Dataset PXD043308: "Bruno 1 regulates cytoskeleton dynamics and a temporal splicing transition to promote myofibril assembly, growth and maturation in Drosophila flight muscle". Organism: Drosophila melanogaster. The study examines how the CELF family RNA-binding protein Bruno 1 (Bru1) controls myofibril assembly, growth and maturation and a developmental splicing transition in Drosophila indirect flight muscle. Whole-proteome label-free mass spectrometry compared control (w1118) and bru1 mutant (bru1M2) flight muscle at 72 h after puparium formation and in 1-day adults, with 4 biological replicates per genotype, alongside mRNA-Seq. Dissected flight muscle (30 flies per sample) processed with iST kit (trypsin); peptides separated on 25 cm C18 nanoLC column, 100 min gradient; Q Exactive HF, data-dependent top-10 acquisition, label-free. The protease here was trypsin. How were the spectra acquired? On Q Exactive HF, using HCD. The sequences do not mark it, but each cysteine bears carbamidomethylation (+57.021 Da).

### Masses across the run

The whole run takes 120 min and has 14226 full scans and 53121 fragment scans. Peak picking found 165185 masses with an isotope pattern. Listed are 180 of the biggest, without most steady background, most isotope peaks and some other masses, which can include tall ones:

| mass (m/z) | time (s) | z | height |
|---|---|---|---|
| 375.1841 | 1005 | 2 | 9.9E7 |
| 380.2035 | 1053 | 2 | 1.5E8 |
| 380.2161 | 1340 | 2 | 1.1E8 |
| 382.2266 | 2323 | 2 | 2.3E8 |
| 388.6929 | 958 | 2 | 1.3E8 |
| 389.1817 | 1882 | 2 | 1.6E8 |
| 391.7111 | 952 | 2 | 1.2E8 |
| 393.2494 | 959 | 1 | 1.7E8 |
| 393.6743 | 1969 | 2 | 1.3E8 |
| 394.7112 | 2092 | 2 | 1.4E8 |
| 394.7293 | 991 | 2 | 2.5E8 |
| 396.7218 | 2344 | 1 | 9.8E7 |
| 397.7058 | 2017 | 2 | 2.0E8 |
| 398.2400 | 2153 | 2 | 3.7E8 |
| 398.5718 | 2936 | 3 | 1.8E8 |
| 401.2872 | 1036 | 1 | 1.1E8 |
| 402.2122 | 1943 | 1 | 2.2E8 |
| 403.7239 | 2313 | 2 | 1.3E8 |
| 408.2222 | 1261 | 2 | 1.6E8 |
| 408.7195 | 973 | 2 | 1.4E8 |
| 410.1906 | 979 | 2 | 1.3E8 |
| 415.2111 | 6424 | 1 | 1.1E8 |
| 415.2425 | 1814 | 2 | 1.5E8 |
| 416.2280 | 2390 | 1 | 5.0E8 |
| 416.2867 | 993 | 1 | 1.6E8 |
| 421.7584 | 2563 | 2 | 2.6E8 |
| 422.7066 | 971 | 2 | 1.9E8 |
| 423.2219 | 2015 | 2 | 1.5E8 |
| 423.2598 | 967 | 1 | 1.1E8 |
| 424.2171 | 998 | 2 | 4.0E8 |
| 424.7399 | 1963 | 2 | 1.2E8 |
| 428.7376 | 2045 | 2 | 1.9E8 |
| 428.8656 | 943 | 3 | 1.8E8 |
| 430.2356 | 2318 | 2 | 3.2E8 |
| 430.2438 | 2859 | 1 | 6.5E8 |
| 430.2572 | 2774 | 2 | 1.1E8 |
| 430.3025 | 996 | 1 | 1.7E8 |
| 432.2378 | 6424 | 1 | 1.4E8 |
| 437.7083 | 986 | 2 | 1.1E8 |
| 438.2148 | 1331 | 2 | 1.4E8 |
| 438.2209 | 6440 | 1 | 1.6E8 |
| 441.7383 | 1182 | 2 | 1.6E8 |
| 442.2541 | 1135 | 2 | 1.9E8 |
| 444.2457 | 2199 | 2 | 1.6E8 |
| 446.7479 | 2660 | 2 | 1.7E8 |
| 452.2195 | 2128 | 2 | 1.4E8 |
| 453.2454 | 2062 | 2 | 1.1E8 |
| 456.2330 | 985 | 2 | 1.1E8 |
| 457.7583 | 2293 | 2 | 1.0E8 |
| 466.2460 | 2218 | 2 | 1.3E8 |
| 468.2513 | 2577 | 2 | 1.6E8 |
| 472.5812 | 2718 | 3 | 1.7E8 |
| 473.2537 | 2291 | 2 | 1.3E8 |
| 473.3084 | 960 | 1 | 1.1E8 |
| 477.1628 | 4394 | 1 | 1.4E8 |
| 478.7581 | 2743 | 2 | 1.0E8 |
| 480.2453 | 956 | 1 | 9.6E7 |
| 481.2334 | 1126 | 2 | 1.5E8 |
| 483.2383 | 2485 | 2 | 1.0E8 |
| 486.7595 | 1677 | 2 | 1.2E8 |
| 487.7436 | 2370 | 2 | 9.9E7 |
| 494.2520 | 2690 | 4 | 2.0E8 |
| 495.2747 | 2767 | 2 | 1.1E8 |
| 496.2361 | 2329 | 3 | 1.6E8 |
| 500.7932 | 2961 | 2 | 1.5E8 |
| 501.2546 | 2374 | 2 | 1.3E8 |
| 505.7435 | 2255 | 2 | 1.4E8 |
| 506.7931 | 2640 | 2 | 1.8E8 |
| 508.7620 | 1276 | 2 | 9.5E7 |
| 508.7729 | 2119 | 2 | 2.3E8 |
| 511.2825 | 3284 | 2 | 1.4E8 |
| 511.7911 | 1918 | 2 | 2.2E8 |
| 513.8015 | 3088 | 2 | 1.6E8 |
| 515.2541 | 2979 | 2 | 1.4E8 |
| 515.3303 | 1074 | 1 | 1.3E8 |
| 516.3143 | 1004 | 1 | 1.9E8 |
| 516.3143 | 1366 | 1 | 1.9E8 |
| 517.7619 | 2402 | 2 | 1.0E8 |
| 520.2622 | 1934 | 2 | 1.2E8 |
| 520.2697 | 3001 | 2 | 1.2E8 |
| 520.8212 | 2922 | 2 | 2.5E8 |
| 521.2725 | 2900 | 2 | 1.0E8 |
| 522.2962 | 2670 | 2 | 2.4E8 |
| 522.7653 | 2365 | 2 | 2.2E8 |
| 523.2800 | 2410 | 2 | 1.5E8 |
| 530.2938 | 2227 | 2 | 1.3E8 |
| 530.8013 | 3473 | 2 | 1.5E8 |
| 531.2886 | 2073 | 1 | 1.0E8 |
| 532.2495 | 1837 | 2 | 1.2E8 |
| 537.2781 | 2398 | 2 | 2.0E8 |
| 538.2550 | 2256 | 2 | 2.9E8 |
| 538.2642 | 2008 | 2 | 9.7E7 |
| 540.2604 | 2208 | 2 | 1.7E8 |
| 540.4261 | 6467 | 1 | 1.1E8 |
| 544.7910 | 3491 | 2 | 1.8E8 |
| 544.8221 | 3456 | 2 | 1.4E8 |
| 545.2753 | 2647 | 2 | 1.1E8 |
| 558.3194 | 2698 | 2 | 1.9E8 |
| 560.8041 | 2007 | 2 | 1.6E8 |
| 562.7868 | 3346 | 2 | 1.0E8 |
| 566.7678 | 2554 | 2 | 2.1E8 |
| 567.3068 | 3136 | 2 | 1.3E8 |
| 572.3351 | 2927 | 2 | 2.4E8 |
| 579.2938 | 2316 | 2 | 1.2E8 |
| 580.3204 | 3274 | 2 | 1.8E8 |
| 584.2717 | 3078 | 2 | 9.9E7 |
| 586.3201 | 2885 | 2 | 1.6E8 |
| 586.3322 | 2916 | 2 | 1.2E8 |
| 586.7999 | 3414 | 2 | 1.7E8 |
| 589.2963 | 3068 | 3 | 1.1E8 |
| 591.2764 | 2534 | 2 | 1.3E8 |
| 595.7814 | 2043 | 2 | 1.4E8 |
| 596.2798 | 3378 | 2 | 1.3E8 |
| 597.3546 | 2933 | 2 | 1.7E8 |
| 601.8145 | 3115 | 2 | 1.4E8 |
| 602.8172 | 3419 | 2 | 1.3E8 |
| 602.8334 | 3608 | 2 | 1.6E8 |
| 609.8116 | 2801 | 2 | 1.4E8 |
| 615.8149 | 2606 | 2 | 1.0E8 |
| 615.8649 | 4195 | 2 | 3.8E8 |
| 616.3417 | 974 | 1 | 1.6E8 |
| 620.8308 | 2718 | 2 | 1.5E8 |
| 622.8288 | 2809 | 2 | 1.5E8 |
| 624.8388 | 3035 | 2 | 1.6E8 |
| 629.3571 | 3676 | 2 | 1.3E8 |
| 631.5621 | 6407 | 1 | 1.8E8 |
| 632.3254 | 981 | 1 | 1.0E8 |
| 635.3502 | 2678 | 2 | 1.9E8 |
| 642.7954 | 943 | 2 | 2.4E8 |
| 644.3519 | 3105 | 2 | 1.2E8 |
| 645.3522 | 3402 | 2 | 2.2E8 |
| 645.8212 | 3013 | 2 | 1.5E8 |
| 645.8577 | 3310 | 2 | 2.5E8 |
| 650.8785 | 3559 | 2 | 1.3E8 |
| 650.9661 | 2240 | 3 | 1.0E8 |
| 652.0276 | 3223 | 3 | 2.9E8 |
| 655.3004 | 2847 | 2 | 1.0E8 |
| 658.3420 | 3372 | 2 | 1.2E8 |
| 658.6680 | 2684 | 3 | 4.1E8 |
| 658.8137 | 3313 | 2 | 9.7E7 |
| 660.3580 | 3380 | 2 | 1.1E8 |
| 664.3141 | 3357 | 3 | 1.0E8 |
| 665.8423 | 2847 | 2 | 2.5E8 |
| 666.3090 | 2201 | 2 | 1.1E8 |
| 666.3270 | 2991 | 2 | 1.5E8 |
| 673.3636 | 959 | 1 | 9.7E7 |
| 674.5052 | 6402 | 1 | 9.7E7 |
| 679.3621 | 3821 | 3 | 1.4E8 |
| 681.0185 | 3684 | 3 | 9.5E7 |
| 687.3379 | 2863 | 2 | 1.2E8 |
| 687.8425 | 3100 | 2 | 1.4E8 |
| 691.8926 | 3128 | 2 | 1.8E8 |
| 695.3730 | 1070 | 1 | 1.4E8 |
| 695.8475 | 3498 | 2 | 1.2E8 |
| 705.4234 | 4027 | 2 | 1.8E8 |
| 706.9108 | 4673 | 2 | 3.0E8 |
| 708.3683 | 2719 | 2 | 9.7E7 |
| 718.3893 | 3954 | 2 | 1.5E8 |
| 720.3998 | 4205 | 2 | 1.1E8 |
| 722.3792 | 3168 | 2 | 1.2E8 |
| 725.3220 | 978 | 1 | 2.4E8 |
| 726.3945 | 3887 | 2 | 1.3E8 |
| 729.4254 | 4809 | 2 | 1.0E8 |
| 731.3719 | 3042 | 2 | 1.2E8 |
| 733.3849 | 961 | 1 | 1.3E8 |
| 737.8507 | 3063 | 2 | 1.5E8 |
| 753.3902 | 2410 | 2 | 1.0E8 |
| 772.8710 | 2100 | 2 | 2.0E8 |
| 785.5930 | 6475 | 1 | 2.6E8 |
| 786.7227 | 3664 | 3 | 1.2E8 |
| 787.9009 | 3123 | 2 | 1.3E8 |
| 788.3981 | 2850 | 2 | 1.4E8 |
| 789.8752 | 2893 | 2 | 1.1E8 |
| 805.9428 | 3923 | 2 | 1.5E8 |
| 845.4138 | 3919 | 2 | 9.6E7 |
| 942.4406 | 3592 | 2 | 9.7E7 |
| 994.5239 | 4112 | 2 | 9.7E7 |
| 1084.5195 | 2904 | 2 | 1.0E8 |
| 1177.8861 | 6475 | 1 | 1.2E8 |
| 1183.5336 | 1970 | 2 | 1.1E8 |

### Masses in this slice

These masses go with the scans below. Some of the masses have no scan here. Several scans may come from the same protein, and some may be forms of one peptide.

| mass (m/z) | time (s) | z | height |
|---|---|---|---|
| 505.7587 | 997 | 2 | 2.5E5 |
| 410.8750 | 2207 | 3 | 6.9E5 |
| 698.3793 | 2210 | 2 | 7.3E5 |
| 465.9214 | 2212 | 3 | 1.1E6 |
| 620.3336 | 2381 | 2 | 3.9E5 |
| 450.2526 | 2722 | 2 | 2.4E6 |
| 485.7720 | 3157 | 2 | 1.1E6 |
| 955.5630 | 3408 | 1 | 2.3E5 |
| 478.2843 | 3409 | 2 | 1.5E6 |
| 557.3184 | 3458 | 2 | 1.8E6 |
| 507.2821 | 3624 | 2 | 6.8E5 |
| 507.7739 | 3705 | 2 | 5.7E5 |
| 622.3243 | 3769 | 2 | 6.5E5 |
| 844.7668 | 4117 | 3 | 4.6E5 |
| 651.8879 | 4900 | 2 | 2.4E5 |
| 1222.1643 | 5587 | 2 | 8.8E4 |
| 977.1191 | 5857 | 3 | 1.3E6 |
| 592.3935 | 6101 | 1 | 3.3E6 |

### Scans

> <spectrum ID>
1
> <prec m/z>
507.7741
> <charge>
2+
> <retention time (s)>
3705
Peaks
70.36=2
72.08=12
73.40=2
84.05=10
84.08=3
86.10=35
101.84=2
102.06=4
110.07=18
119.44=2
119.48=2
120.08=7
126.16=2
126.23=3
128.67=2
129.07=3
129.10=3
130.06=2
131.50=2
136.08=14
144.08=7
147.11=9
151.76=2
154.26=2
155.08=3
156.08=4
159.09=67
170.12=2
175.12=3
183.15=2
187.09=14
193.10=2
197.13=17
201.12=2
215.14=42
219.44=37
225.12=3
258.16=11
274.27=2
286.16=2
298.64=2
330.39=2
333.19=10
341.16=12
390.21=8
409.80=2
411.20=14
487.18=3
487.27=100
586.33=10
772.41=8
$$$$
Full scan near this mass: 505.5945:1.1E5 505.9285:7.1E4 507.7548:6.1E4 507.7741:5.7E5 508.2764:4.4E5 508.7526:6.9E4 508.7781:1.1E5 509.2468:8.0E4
Proposed peptide: EIWVPGWK
Match confidence: 99%
From: IP17715p (Dmel\CG15615, A1ZAJ7)
Marked peaks:
147.11	y1
333.19	y2
390.21	y3
487.27	y4
586.33	y5
772.41	y6
129.10	y1-H2O
225.12	b2-H2O
411.20	b3-H2O
102.06	a1
215.14	a2
155.08	PG internal
197.13	VP internal
258.16	WV-CO internal
286.16	WV internal
341.16	PGW internal
72.08	imm(V)
84.05	imm(E-H2O)
84.08	imm(K-NH3)
86.10	imm(L/I)
159.09	imm(W)

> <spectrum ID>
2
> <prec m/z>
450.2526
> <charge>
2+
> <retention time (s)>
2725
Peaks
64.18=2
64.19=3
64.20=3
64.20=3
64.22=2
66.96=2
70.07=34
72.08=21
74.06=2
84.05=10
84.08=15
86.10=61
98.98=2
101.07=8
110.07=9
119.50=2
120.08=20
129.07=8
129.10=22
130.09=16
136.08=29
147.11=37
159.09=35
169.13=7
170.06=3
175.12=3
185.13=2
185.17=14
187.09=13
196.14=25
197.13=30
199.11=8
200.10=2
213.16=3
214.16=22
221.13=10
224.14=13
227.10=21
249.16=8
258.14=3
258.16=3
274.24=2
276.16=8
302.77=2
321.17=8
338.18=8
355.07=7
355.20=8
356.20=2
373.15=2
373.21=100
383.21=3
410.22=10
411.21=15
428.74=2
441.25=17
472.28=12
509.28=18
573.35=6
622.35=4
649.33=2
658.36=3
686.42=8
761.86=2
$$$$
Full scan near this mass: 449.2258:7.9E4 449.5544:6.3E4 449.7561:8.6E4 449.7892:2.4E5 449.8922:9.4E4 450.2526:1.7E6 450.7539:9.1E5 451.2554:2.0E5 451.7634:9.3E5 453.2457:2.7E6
Proposed peptide: QIWVPEK
Match confidence: 99%
From: IP17715p (Dmel\CG15615, A1ZAJ7)
Marked peaks:
147.11	y1
276.16	y2
373.21	y3
472.28	y4
658.36	y5
129.10	y1-H2O
130.09	y1-NH3
355.20	y3-H2O
321.17	y5-NH3++
224.14	b2-H2O
410.22	b3-H2O
411.21	b3-NH3
101.07	a1
214.16	a2
441.25	precursor-H2O++
169.13	VP-CO internal
197.13	VP internal
199.11	PE-CO internal
227.10	PE internal
383.21	WVP internal
70.07	imm(P)
72.08	imm(V)
84.05	imm(E-H2O)
84.08	imm(K-NH3)
86.10	imm(L/I)
159.09	imm(W)

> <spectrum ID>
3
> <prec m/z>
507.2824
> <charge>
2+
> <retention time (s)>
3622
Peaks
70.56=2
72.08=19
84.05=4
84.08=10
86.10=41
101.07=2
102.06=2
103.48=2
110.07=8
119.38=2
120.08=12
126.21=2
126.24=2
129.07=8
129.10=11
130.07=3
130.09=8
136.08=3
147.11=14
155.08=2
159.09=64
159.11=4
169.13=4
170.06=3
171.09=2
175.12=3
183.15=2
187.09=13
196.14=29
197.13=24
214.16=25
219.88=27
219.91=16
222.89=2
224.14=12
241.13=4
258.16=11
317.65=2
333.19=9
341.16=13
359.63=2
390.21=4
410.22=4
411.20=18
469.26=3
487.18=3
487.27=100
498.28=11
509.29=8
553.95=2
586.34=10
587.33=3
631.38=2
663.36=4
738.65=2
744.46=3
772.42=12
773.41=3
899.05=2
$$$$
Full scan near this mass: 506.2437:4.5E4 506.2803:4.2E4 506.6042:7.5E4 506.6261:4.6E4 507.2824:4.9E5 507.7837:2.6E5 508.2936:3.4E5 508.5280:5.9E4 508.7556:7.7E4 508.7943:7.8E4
Proposed peptide: QIWVPGWK
Match confidence: 99%
From: IP17715p (Dmel\CG15615, A1ZAJ7)
Marked peaks:
147.11	y1
333.19	y2
390.21	y3
487.27	y4
586.34	y5
772.42	y6
129.10	y1-H2O
130.09	y1-NH3
469.26	y4-H2O
224.14	b2-H2O
410.22	b3-H2O
411.20	b3-NH3
509.29	b4-H2O
663.36	b6-H2O
101.07	a1
214.16	a2
498.28	precursor-H2O++
155.08	PG internal
169.13	VP-CO internal
197.13	VP internal
341.16	PGW internal
72.08	imm(V)
84.05	imm(Q-NH3)
84.08	imm(K-NH3)
86.10	imm(L/I)
159.09	imm(W)

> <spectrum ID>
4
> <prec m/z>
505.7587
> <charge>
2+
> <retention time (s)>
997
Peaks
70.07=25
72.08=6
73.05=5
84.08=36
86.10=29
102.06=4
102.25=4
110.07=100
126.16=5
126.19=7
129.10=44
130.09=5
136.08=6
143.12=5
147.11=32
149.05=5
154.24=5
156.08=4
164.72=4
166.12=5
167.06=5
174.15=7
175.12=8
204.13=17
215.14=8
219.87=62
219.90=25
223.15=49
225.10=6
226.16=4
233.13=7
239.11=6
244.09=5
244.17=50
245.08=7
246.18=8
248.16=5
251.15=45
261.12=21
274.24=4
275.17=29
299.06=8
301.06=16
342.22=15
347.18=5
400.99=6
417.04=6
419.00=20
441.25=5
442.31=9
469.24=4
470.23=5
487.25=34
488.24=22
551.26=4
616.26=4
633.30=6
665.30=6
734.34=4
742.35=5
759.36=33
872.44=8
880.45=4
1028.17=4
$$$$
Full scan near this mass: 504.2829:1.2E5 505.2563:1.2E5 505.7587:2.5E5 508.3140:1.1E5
Proposed peptide: HLNGENTPK via the M+1 peak
Match confidence: 99%
From: GH09096p (cyri, Q7K1H0)
Marked peaks:
147.11	y1
244.17	y2
759.36	y7
872.44	y8
251.15	b2
551.26	b5
665.30	b6
129.10	y1-H2O
130.09	y1-NH3
226.16	y2-H2O
347.18	b3-H2O
223.15	a2
244.09	EN internal
70.07	imm(P)
84.08	imm(K-NH3)
86.10	imm(L/I)
102.06	imm(E)
110.07	imm(H)

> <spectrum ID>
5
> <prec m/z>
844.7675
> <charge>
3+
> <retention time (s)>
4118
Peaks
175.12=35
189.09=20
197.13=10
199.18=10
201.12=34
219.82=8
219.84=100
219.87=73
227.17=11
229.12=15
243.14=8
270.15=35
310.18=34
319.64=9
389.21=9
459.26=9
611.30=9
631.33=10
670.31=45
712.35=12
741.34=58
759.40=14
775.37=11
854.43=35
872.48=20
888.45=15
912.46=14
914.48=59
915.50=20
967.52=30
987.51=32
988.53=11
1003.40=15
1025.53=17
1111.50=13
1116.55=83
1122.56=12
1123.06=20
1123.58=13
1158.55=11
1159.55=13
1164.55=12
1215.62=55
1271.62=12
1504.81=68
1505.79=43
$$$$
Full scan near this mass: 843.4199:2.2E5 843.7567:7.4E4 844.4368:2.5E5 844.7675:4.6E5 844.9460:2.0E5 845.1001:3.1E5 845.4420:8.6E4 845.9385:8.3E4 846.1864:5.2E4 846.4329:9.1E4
Proposed peptide: none found

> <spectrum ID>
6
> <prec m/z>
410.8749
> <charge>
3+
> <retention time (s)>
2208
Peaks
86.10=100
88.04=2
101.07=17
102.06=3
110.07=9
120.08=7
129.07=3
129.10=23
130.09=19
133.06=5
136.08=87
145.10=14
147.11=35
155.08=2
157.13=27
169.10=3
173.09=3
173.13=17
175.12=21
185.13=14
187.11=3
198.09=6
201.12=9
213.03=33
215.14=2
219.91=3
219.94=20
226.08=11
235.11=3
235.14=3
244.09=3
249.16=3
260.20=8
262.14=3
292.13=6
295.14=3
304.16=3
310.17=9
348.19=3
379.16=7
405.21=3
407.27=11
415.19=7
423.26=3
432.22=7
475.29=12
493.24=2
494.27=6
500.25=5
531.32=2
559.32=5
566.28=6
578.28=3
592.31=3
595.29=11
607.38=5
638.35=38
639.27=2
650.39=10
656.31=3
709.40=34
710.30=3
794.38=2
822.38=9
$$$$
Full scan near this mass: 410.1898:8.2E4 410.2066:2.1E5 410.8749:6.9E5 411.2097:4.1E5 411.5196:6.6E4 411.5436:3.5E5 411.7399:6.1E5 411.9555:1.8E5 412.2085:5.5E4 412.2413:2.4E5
Proposed peptide: VDQDHVNLYK
Match confidence: 90%
From: IP04554p (Q4QPU9)
Marked peaks:
147.11	y1
310.17	y2
423.26	y3
566.28	y9++
129.10	y1-H2O
130.09	y1-NH3
500.25	y8-NH3++
187.11	a2
86.10	imm(L/I)
88.04	imm(D)
101.07	imm(Q)
110.07	imm(H)
136.08	imm(Y)

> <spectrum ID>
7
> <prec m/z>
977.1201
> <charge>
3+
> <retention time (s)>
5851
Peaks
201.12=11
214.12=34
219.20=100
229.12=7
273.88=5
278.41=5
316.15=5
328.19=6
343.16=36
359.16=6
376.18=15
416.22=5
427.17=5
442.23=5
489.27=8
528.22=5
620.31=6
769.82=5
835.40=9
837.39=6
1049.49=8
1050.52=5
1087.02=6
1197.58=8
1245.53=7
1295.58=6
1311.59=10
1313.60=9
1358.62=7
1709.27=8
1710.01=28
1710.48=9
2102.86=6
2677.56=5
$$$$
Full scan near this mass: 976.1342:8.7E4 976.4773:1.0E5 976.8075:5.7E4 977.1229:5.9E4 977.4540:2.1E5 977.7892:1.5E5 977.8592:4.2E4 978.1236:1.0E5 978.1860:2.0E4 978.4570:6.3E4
Proposed peptide: unknown

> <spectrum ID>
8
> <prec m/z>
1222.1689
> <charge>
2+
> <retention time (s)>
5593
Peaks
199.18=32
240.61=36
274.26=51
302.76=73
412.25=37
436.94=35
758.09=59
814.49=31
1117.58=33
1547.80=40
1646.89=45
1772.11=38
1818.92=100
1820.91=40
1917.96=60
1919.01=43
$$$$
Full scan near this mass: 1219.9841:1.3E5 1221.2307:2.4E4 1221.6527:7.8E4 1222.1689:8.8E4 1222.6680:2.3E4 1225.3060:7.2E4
Proposed peptide: LIAQVVGDVDTTLSDTLAELNVR via the M+1 peak
Match confidence: 90%
From: 116 kDa U5 small nuclear ribonucleoprotein component (Dmel\CG4849, Q9VAX8)
Marked peaks:
814.49	y7
1117.58	y10
1547.80	y14
1646.89	y15
1818.92	y17
1917.96	y18
199.18	a2

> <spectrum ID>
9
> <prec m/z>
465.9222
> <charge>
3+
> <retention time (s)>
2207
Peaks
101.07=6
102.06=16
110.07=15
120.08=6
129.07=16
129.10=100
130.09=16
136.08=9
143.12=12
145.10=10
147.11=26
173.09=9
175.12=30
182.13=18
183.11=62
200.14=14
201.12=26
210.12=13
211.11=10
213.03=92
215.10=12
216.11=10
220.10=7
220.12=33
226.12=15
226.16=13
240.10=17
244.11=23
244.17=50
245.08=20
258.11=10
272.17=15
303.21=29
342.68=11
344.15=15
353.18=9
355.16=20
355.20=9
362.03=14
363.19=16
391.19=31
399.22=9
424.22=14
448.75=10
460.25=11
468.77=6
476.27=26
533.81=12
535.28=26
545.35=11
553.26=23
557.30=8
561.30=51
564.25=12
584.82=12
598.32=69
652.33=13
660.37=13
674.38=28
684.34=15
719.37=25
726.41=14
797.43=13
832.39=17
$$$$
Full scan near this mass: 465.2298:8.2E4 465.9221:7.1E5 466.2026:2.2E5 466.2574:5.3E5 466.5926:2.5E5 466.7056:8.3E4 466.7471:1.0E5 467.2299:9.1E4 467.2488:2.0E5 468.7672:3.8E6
Proposed peptide: QVVDEVKPQEPK
Match confidence: 90%
Alternatives: EVTAVVLHEDKR [5%]
The fragments do not clearly separate these candidates.
From: Protein bangles and beads (bnb, P29746)
Marked peaks (top candidate):
147.11	y1
244.17	y2
598.32	y5
726.41	y6
535.28	y9++
584.82	y10++
129.10	y1-H2O
130.09	y1-NH3
226.16	y2-H2O
355.20	y3-H2O
468.77	y8-H2O++
210.12	b2-H2O
211.11	b2-NH3
424.22	b4-H2O
553.26	b5-H2O
652.33	b6-H2O
101.07	a1
200.14	a2
460.25	precursor-NH3+++
344.15	VDE internal
102.06	imm(E)

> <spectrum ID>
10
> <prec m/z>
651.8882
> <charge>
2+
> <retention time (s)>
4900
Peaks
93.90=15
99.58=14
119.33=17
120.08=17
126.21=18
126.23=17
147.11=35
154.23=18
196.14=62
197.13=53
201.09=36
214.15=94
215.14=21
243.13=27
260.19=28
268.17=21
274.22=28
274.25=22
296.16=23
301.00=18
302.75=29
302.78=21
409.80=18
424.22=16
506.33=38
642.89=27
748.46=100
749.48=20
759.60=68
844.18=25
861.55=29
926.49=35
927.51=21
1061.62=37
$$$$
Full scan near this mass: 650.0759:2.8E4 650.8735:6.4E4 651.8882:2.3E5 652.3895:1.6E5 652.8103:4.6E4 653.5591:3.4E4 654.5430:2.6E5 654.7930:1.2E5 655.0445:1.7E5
Proposed peptide: QLAEILEFVLK
Match confidence: 99%
From: GH09096p (cyri, Q7K1H0)
Marked peaks:
147.11	y1
260.19	y2
506.33	y4
748.46	y6
861.55	y7
1061.62	y9
296.16	b3-NH3
424.22	b4-H2O
926.49	b8-H2O
214.15	a2
642.89	precursor-H2O++
201.09	AE internal
215.14	EI-CO internal
243.13	EI internal
120.08	imm(F)

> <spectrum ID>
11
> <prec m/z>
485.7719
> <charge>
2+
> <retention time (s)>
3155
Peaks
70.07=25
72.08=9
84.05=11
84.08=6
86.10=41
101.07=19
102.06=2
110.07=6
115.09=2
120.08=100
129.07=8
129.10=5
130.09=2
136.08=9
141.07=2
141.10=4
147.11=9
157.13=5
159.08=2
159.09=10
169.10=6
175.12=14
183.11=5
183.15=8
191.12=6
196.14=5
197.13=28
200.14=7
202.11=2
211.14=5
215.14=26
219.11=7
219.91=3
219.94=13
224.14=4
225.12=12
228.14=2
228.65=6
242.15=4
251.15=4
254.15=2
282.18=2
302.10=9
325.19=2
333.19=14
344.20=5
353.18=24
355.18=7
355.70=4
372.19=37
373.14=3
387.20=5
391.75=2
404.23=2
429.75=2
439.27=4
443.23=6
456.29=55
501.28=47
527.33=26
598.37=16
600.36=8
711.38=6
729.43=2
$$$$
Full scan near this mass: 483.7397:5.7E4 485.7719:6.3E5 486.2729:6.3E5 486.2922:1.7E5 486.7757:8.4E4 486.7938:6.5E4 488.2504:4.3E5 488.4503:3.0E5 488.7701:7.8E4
Proposed peptide: EIQVPAWK
Match confidence: 99%
From: IP17715p (Dmel\CG15615, A1ZAJ7)
Marked peaks:
147.11	y1
333.19	y2
404.23	y3
501.28	y4
251.15	y4++
600.36	y5
129.10	y1-H2O
130.09	y1-NH3
387.20	y3-NH3
711.38	y6-NH3
225.12	b2-H2O
353.18	b3-H2O
102.06	a1
215.14	a2
325.19	QVP internal
355.18	PAW internal
70.07	imm(P)
72.08	imm(V)
84.05	imm(E-H2O)
84.08	imm(K-NH3)
86.10	imm(L/I)
101.07	imm(Q)
159.09	imm(W)

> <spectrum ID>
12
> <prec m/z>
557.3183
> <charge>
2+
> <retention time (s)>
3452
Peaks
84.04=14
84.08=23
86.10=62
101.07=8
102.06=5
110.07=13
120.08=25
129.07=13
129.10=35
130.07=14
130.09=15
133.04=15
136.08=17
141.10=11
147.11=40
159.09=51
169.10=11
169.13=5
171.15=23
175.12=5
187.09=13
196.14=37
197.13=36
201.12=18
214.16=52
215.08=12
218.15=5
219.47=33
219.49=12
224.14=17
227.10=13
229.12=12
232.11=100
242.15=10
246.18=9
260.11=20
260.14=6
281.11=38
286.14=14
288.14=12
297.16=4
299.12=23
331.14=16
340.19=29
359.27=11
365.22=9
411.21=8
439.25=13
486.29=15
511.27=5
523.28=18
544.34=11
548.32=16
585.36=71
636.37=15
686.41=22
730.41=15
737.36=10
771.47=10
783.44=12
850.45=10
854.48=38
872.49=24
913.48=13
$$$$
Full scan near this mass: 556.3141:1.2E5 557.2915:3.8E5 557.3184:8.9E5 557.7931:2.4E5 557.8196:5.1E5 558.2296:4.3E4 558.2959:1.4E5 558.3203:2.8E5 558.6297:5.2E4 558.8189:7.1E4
Proposed peptide: QIWTPELVK
Match confidence: 99%
From: IP17715p (Dmel\CG15615, A1ZAJ7)
Marked peaks:
147.11	y1
246.18	y2
359.27	y3
585.36	y5
686.41	y6
872.49	y7
242.15	b2
129.10	y1-H2O
130.09	y1-NH3
854.48	y7-H2O
224.14	b2-H2O
411.21	b3-NH3
511.27	b4-H2O
737.36	b6-H2O
850.45	b7-H2O
101.07	a1
214.16	a2
548.32	precursor-H2O++
340.19	PEL internal
439.25	PELV internal
84.04	imm(E-H2O)
84.08	imm(K-NH3)
86.10	imm(L/I)
102.06	imm(E)
159.09	imm(W)

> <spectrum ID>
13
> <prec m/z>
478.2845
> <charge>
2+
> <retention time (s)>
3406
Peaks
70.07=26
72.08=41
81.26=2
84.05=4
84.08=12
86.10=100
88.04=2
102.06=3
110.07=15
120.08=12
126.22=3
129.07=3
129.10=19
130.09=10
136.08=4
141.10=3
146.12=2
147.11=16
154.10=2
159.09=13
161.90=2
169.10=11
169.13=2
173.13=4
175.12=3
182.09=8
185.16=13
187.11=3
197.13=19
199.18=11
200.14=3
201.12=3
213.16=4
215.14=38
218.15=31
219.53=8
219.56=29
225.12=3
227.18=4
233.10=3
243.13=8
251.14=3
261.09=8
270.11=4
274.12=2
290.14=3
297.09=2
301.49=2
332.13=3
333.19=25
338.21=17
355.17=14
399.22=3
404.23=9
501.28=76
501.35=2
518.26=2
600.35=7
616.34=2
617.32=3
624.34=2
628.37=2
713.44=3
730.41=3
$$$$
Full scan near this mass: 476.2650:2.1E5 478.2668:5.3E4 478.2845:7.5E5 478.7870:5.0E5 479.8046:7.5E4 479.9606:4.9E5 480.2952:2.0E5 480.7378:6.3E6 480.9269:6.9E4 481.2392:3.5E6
Proposed peptide: EILVPAWK
Match confidence: 99%
From: IP17715p (Dmel\CG15615, A1ZAJ7)
Marked peaks:
147.11	y1
333.19	y2
404.23	y3
501.28	y4
251.14	y4++
600.35	y5
713.44	y6
243.13	b2
129.10	y1-H2O
130.09	y1-NH3
225.12	b2-H2O
338.21	b3-H2O
102.06	a1
215.14	a2
141.10	PA-CO internal
169.10	PA internal
169.13	VP-CO internal
185.16	LV-CO internal
197.13	VP internal
199.18	IL-CO internal
213.16	LV internal
227.18	IL internal
355.17	PAW internal
70.07	imm(P)
72.08	imm(V)
84.05	imm(E-H2O)
84.08	imm(K-NH3)
86.10	imm(L/I)
159.09	imm(W)

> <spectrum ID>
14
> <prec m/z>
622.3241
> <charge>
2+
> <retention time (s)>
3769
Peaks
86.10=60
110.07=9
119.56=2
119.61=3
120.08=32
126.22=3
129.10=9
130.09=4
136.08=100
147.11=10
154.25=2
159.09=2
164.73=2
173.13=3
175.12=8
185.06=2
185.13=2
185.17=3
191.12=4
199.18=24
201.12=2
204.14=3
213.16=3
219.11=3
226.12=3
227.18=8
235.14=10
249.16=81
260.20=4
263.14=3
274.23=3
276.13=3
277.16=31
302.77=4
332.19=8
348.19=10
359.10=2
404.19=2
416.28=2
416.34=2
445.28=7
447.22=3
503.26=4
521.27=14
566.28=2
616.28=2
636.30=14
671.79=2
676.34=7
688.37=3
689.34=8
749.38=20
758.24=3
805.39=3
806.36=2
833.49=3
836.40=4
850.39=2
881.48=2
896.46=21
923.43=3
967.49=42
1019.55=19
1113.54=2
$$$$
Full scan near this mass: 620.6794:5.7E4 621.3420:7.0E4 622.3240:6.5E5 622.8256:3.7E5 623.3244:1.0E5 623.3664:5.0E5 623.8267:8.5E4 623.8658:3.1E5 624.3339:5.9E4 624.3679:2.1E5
Proposed peptide: YLAFIDCTLK
Match confidence: 99%
From: IP04554p (Q4QPU9)
Marked peaks:
147.11	y1
260.20	y2
521.27	y4
636.30	y5
749.38	y6
896.46	y7
967.49	y8
277.16	b2
348.19	b3
129.10	y1-H2O
130.09	y1-NH3
503.26	y4-H2O
249.16	a2
185.13	LA internal
191.12	AF-CO internal
219.11	AF internal
332.19	LAF internal
447.22	AFID internal
86.10	imm(L/I)
120.08	imm(F)
136.08	imm(Y)

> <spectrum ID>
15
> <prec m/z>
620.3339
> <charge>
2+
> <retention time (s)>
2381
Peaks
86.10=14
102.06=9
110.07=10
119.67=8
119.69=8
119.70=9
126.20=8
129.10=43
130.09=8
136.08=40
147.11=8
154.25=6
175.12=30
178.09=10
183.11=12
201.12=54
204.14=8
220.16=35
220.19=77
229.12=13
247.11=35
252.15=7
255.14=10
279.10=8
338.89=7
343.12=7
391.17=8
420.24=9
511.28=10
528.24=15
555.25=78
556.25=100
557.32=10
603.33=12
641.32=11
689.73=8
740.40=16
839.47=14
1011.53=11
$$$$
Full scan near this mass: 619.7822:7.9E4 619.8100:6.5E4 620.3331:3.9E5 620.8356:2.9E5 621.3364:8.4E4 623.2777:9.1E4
Proposed peptide: EVTAVVLHEDK
Match confidence: 99%
From: 116 kDa U5 small nuclear ribonucleoprotein component (Dmel\CG4849, Q9VAX8)
Marked peaks:
147.11	y1
391.17	y3
528.24	y4
641.32	y5
740.40	y6
839.47	y7
420.24	y7++
1011.53	y9
229.12	b2
129.10	y1-H2O
130.09	y1-NH3
102.06	a1
201.12	a2
86.10	imm(L/I)
110.07	imm(H)

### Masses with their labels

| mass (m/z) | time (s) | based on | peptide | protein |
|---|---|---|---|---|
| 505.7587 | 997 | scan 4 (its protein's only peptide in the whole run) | HLNGENTPK via the M+1 peak | cyri (rests on one peptide) |
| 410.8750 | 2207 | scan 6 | VDQDHVNLYK | IP04554p (Q4QPU9) |
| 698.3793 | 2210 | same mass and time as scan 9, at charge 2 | QVVDEVKPQEPK | bnb |
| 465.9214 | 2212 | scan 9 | QVVDEVKPQEPK | bnb |
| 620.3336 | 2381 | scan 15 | EVTAVVLHEDK | 116 kDa U5 small nuclear ribonucleoprotein component (Q9VAX8) |
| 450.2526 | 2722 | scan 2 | QIWVPEK | IP17715p (A1ZAJ7) |
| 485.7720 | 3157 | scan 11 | EIQVPAWK | IP17715p (A1ZAJ7) |
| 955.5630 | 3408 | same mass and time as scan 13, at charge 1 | EILVPAWK | IP17715p (A1ZAJ7) |
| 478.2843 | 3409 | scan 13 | EILVPAWK | IP17715p (A1ZAJ7) |
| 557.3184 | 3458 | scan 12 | QIWTPELVK | IP17715p (A1ZAJ7) |
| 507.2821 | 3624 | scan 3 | QIWVPGWK | IP17715p (A1ZAJ7) |
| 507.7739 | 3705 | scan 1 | EIWVPGWK | IP17715p (A1ZAJ7) |
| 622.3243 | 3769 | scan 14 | YLAFIDCTLK | IP04554p (Q4QPU9) |
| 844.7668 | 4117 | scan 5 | no label | - |
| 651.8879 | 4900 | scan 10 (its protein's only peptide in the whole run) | QLAEILEFVLK | cyri (rests on one peptide) |
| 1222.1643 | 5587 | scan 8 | LIAQVVGDVDTTLSDTLAELNVR via the M+1 peak | 116 kDa U5 small nuclear ribonucleoprotein component (Q9VAX8) |
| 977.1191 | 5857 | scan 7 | no label | - |
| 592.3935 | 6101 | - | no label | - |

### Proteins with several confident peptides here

- Scans 1, 2, 3, 11, 12 and 13: 6 peptides of IP17715p (Dmel\CG15615, A1ZAJ7). These scans cover residues 124-131, 140-147, 156-164, 208-214 and 246-261 of its 363 residues.
- Scans 4 and 10: 2 peptides of GH09096p (cyri, Q7K1H0). These scans cover residues 134-144 and 308-316 of its 324 residues.
- Scans 6 and 14: 2 peptides of IP04554p (Q4QPU9). These scans cover residues 58-67 and 125-134 of its 154 residues.
- Scans 8 and 15: 2 peptides of 116 kDa U5 small nuclear ribonucleoprotein component (Dmel\CG4849, Q9VAX8). These scans cover residues 55-65 and 383-405 of its 975 residues.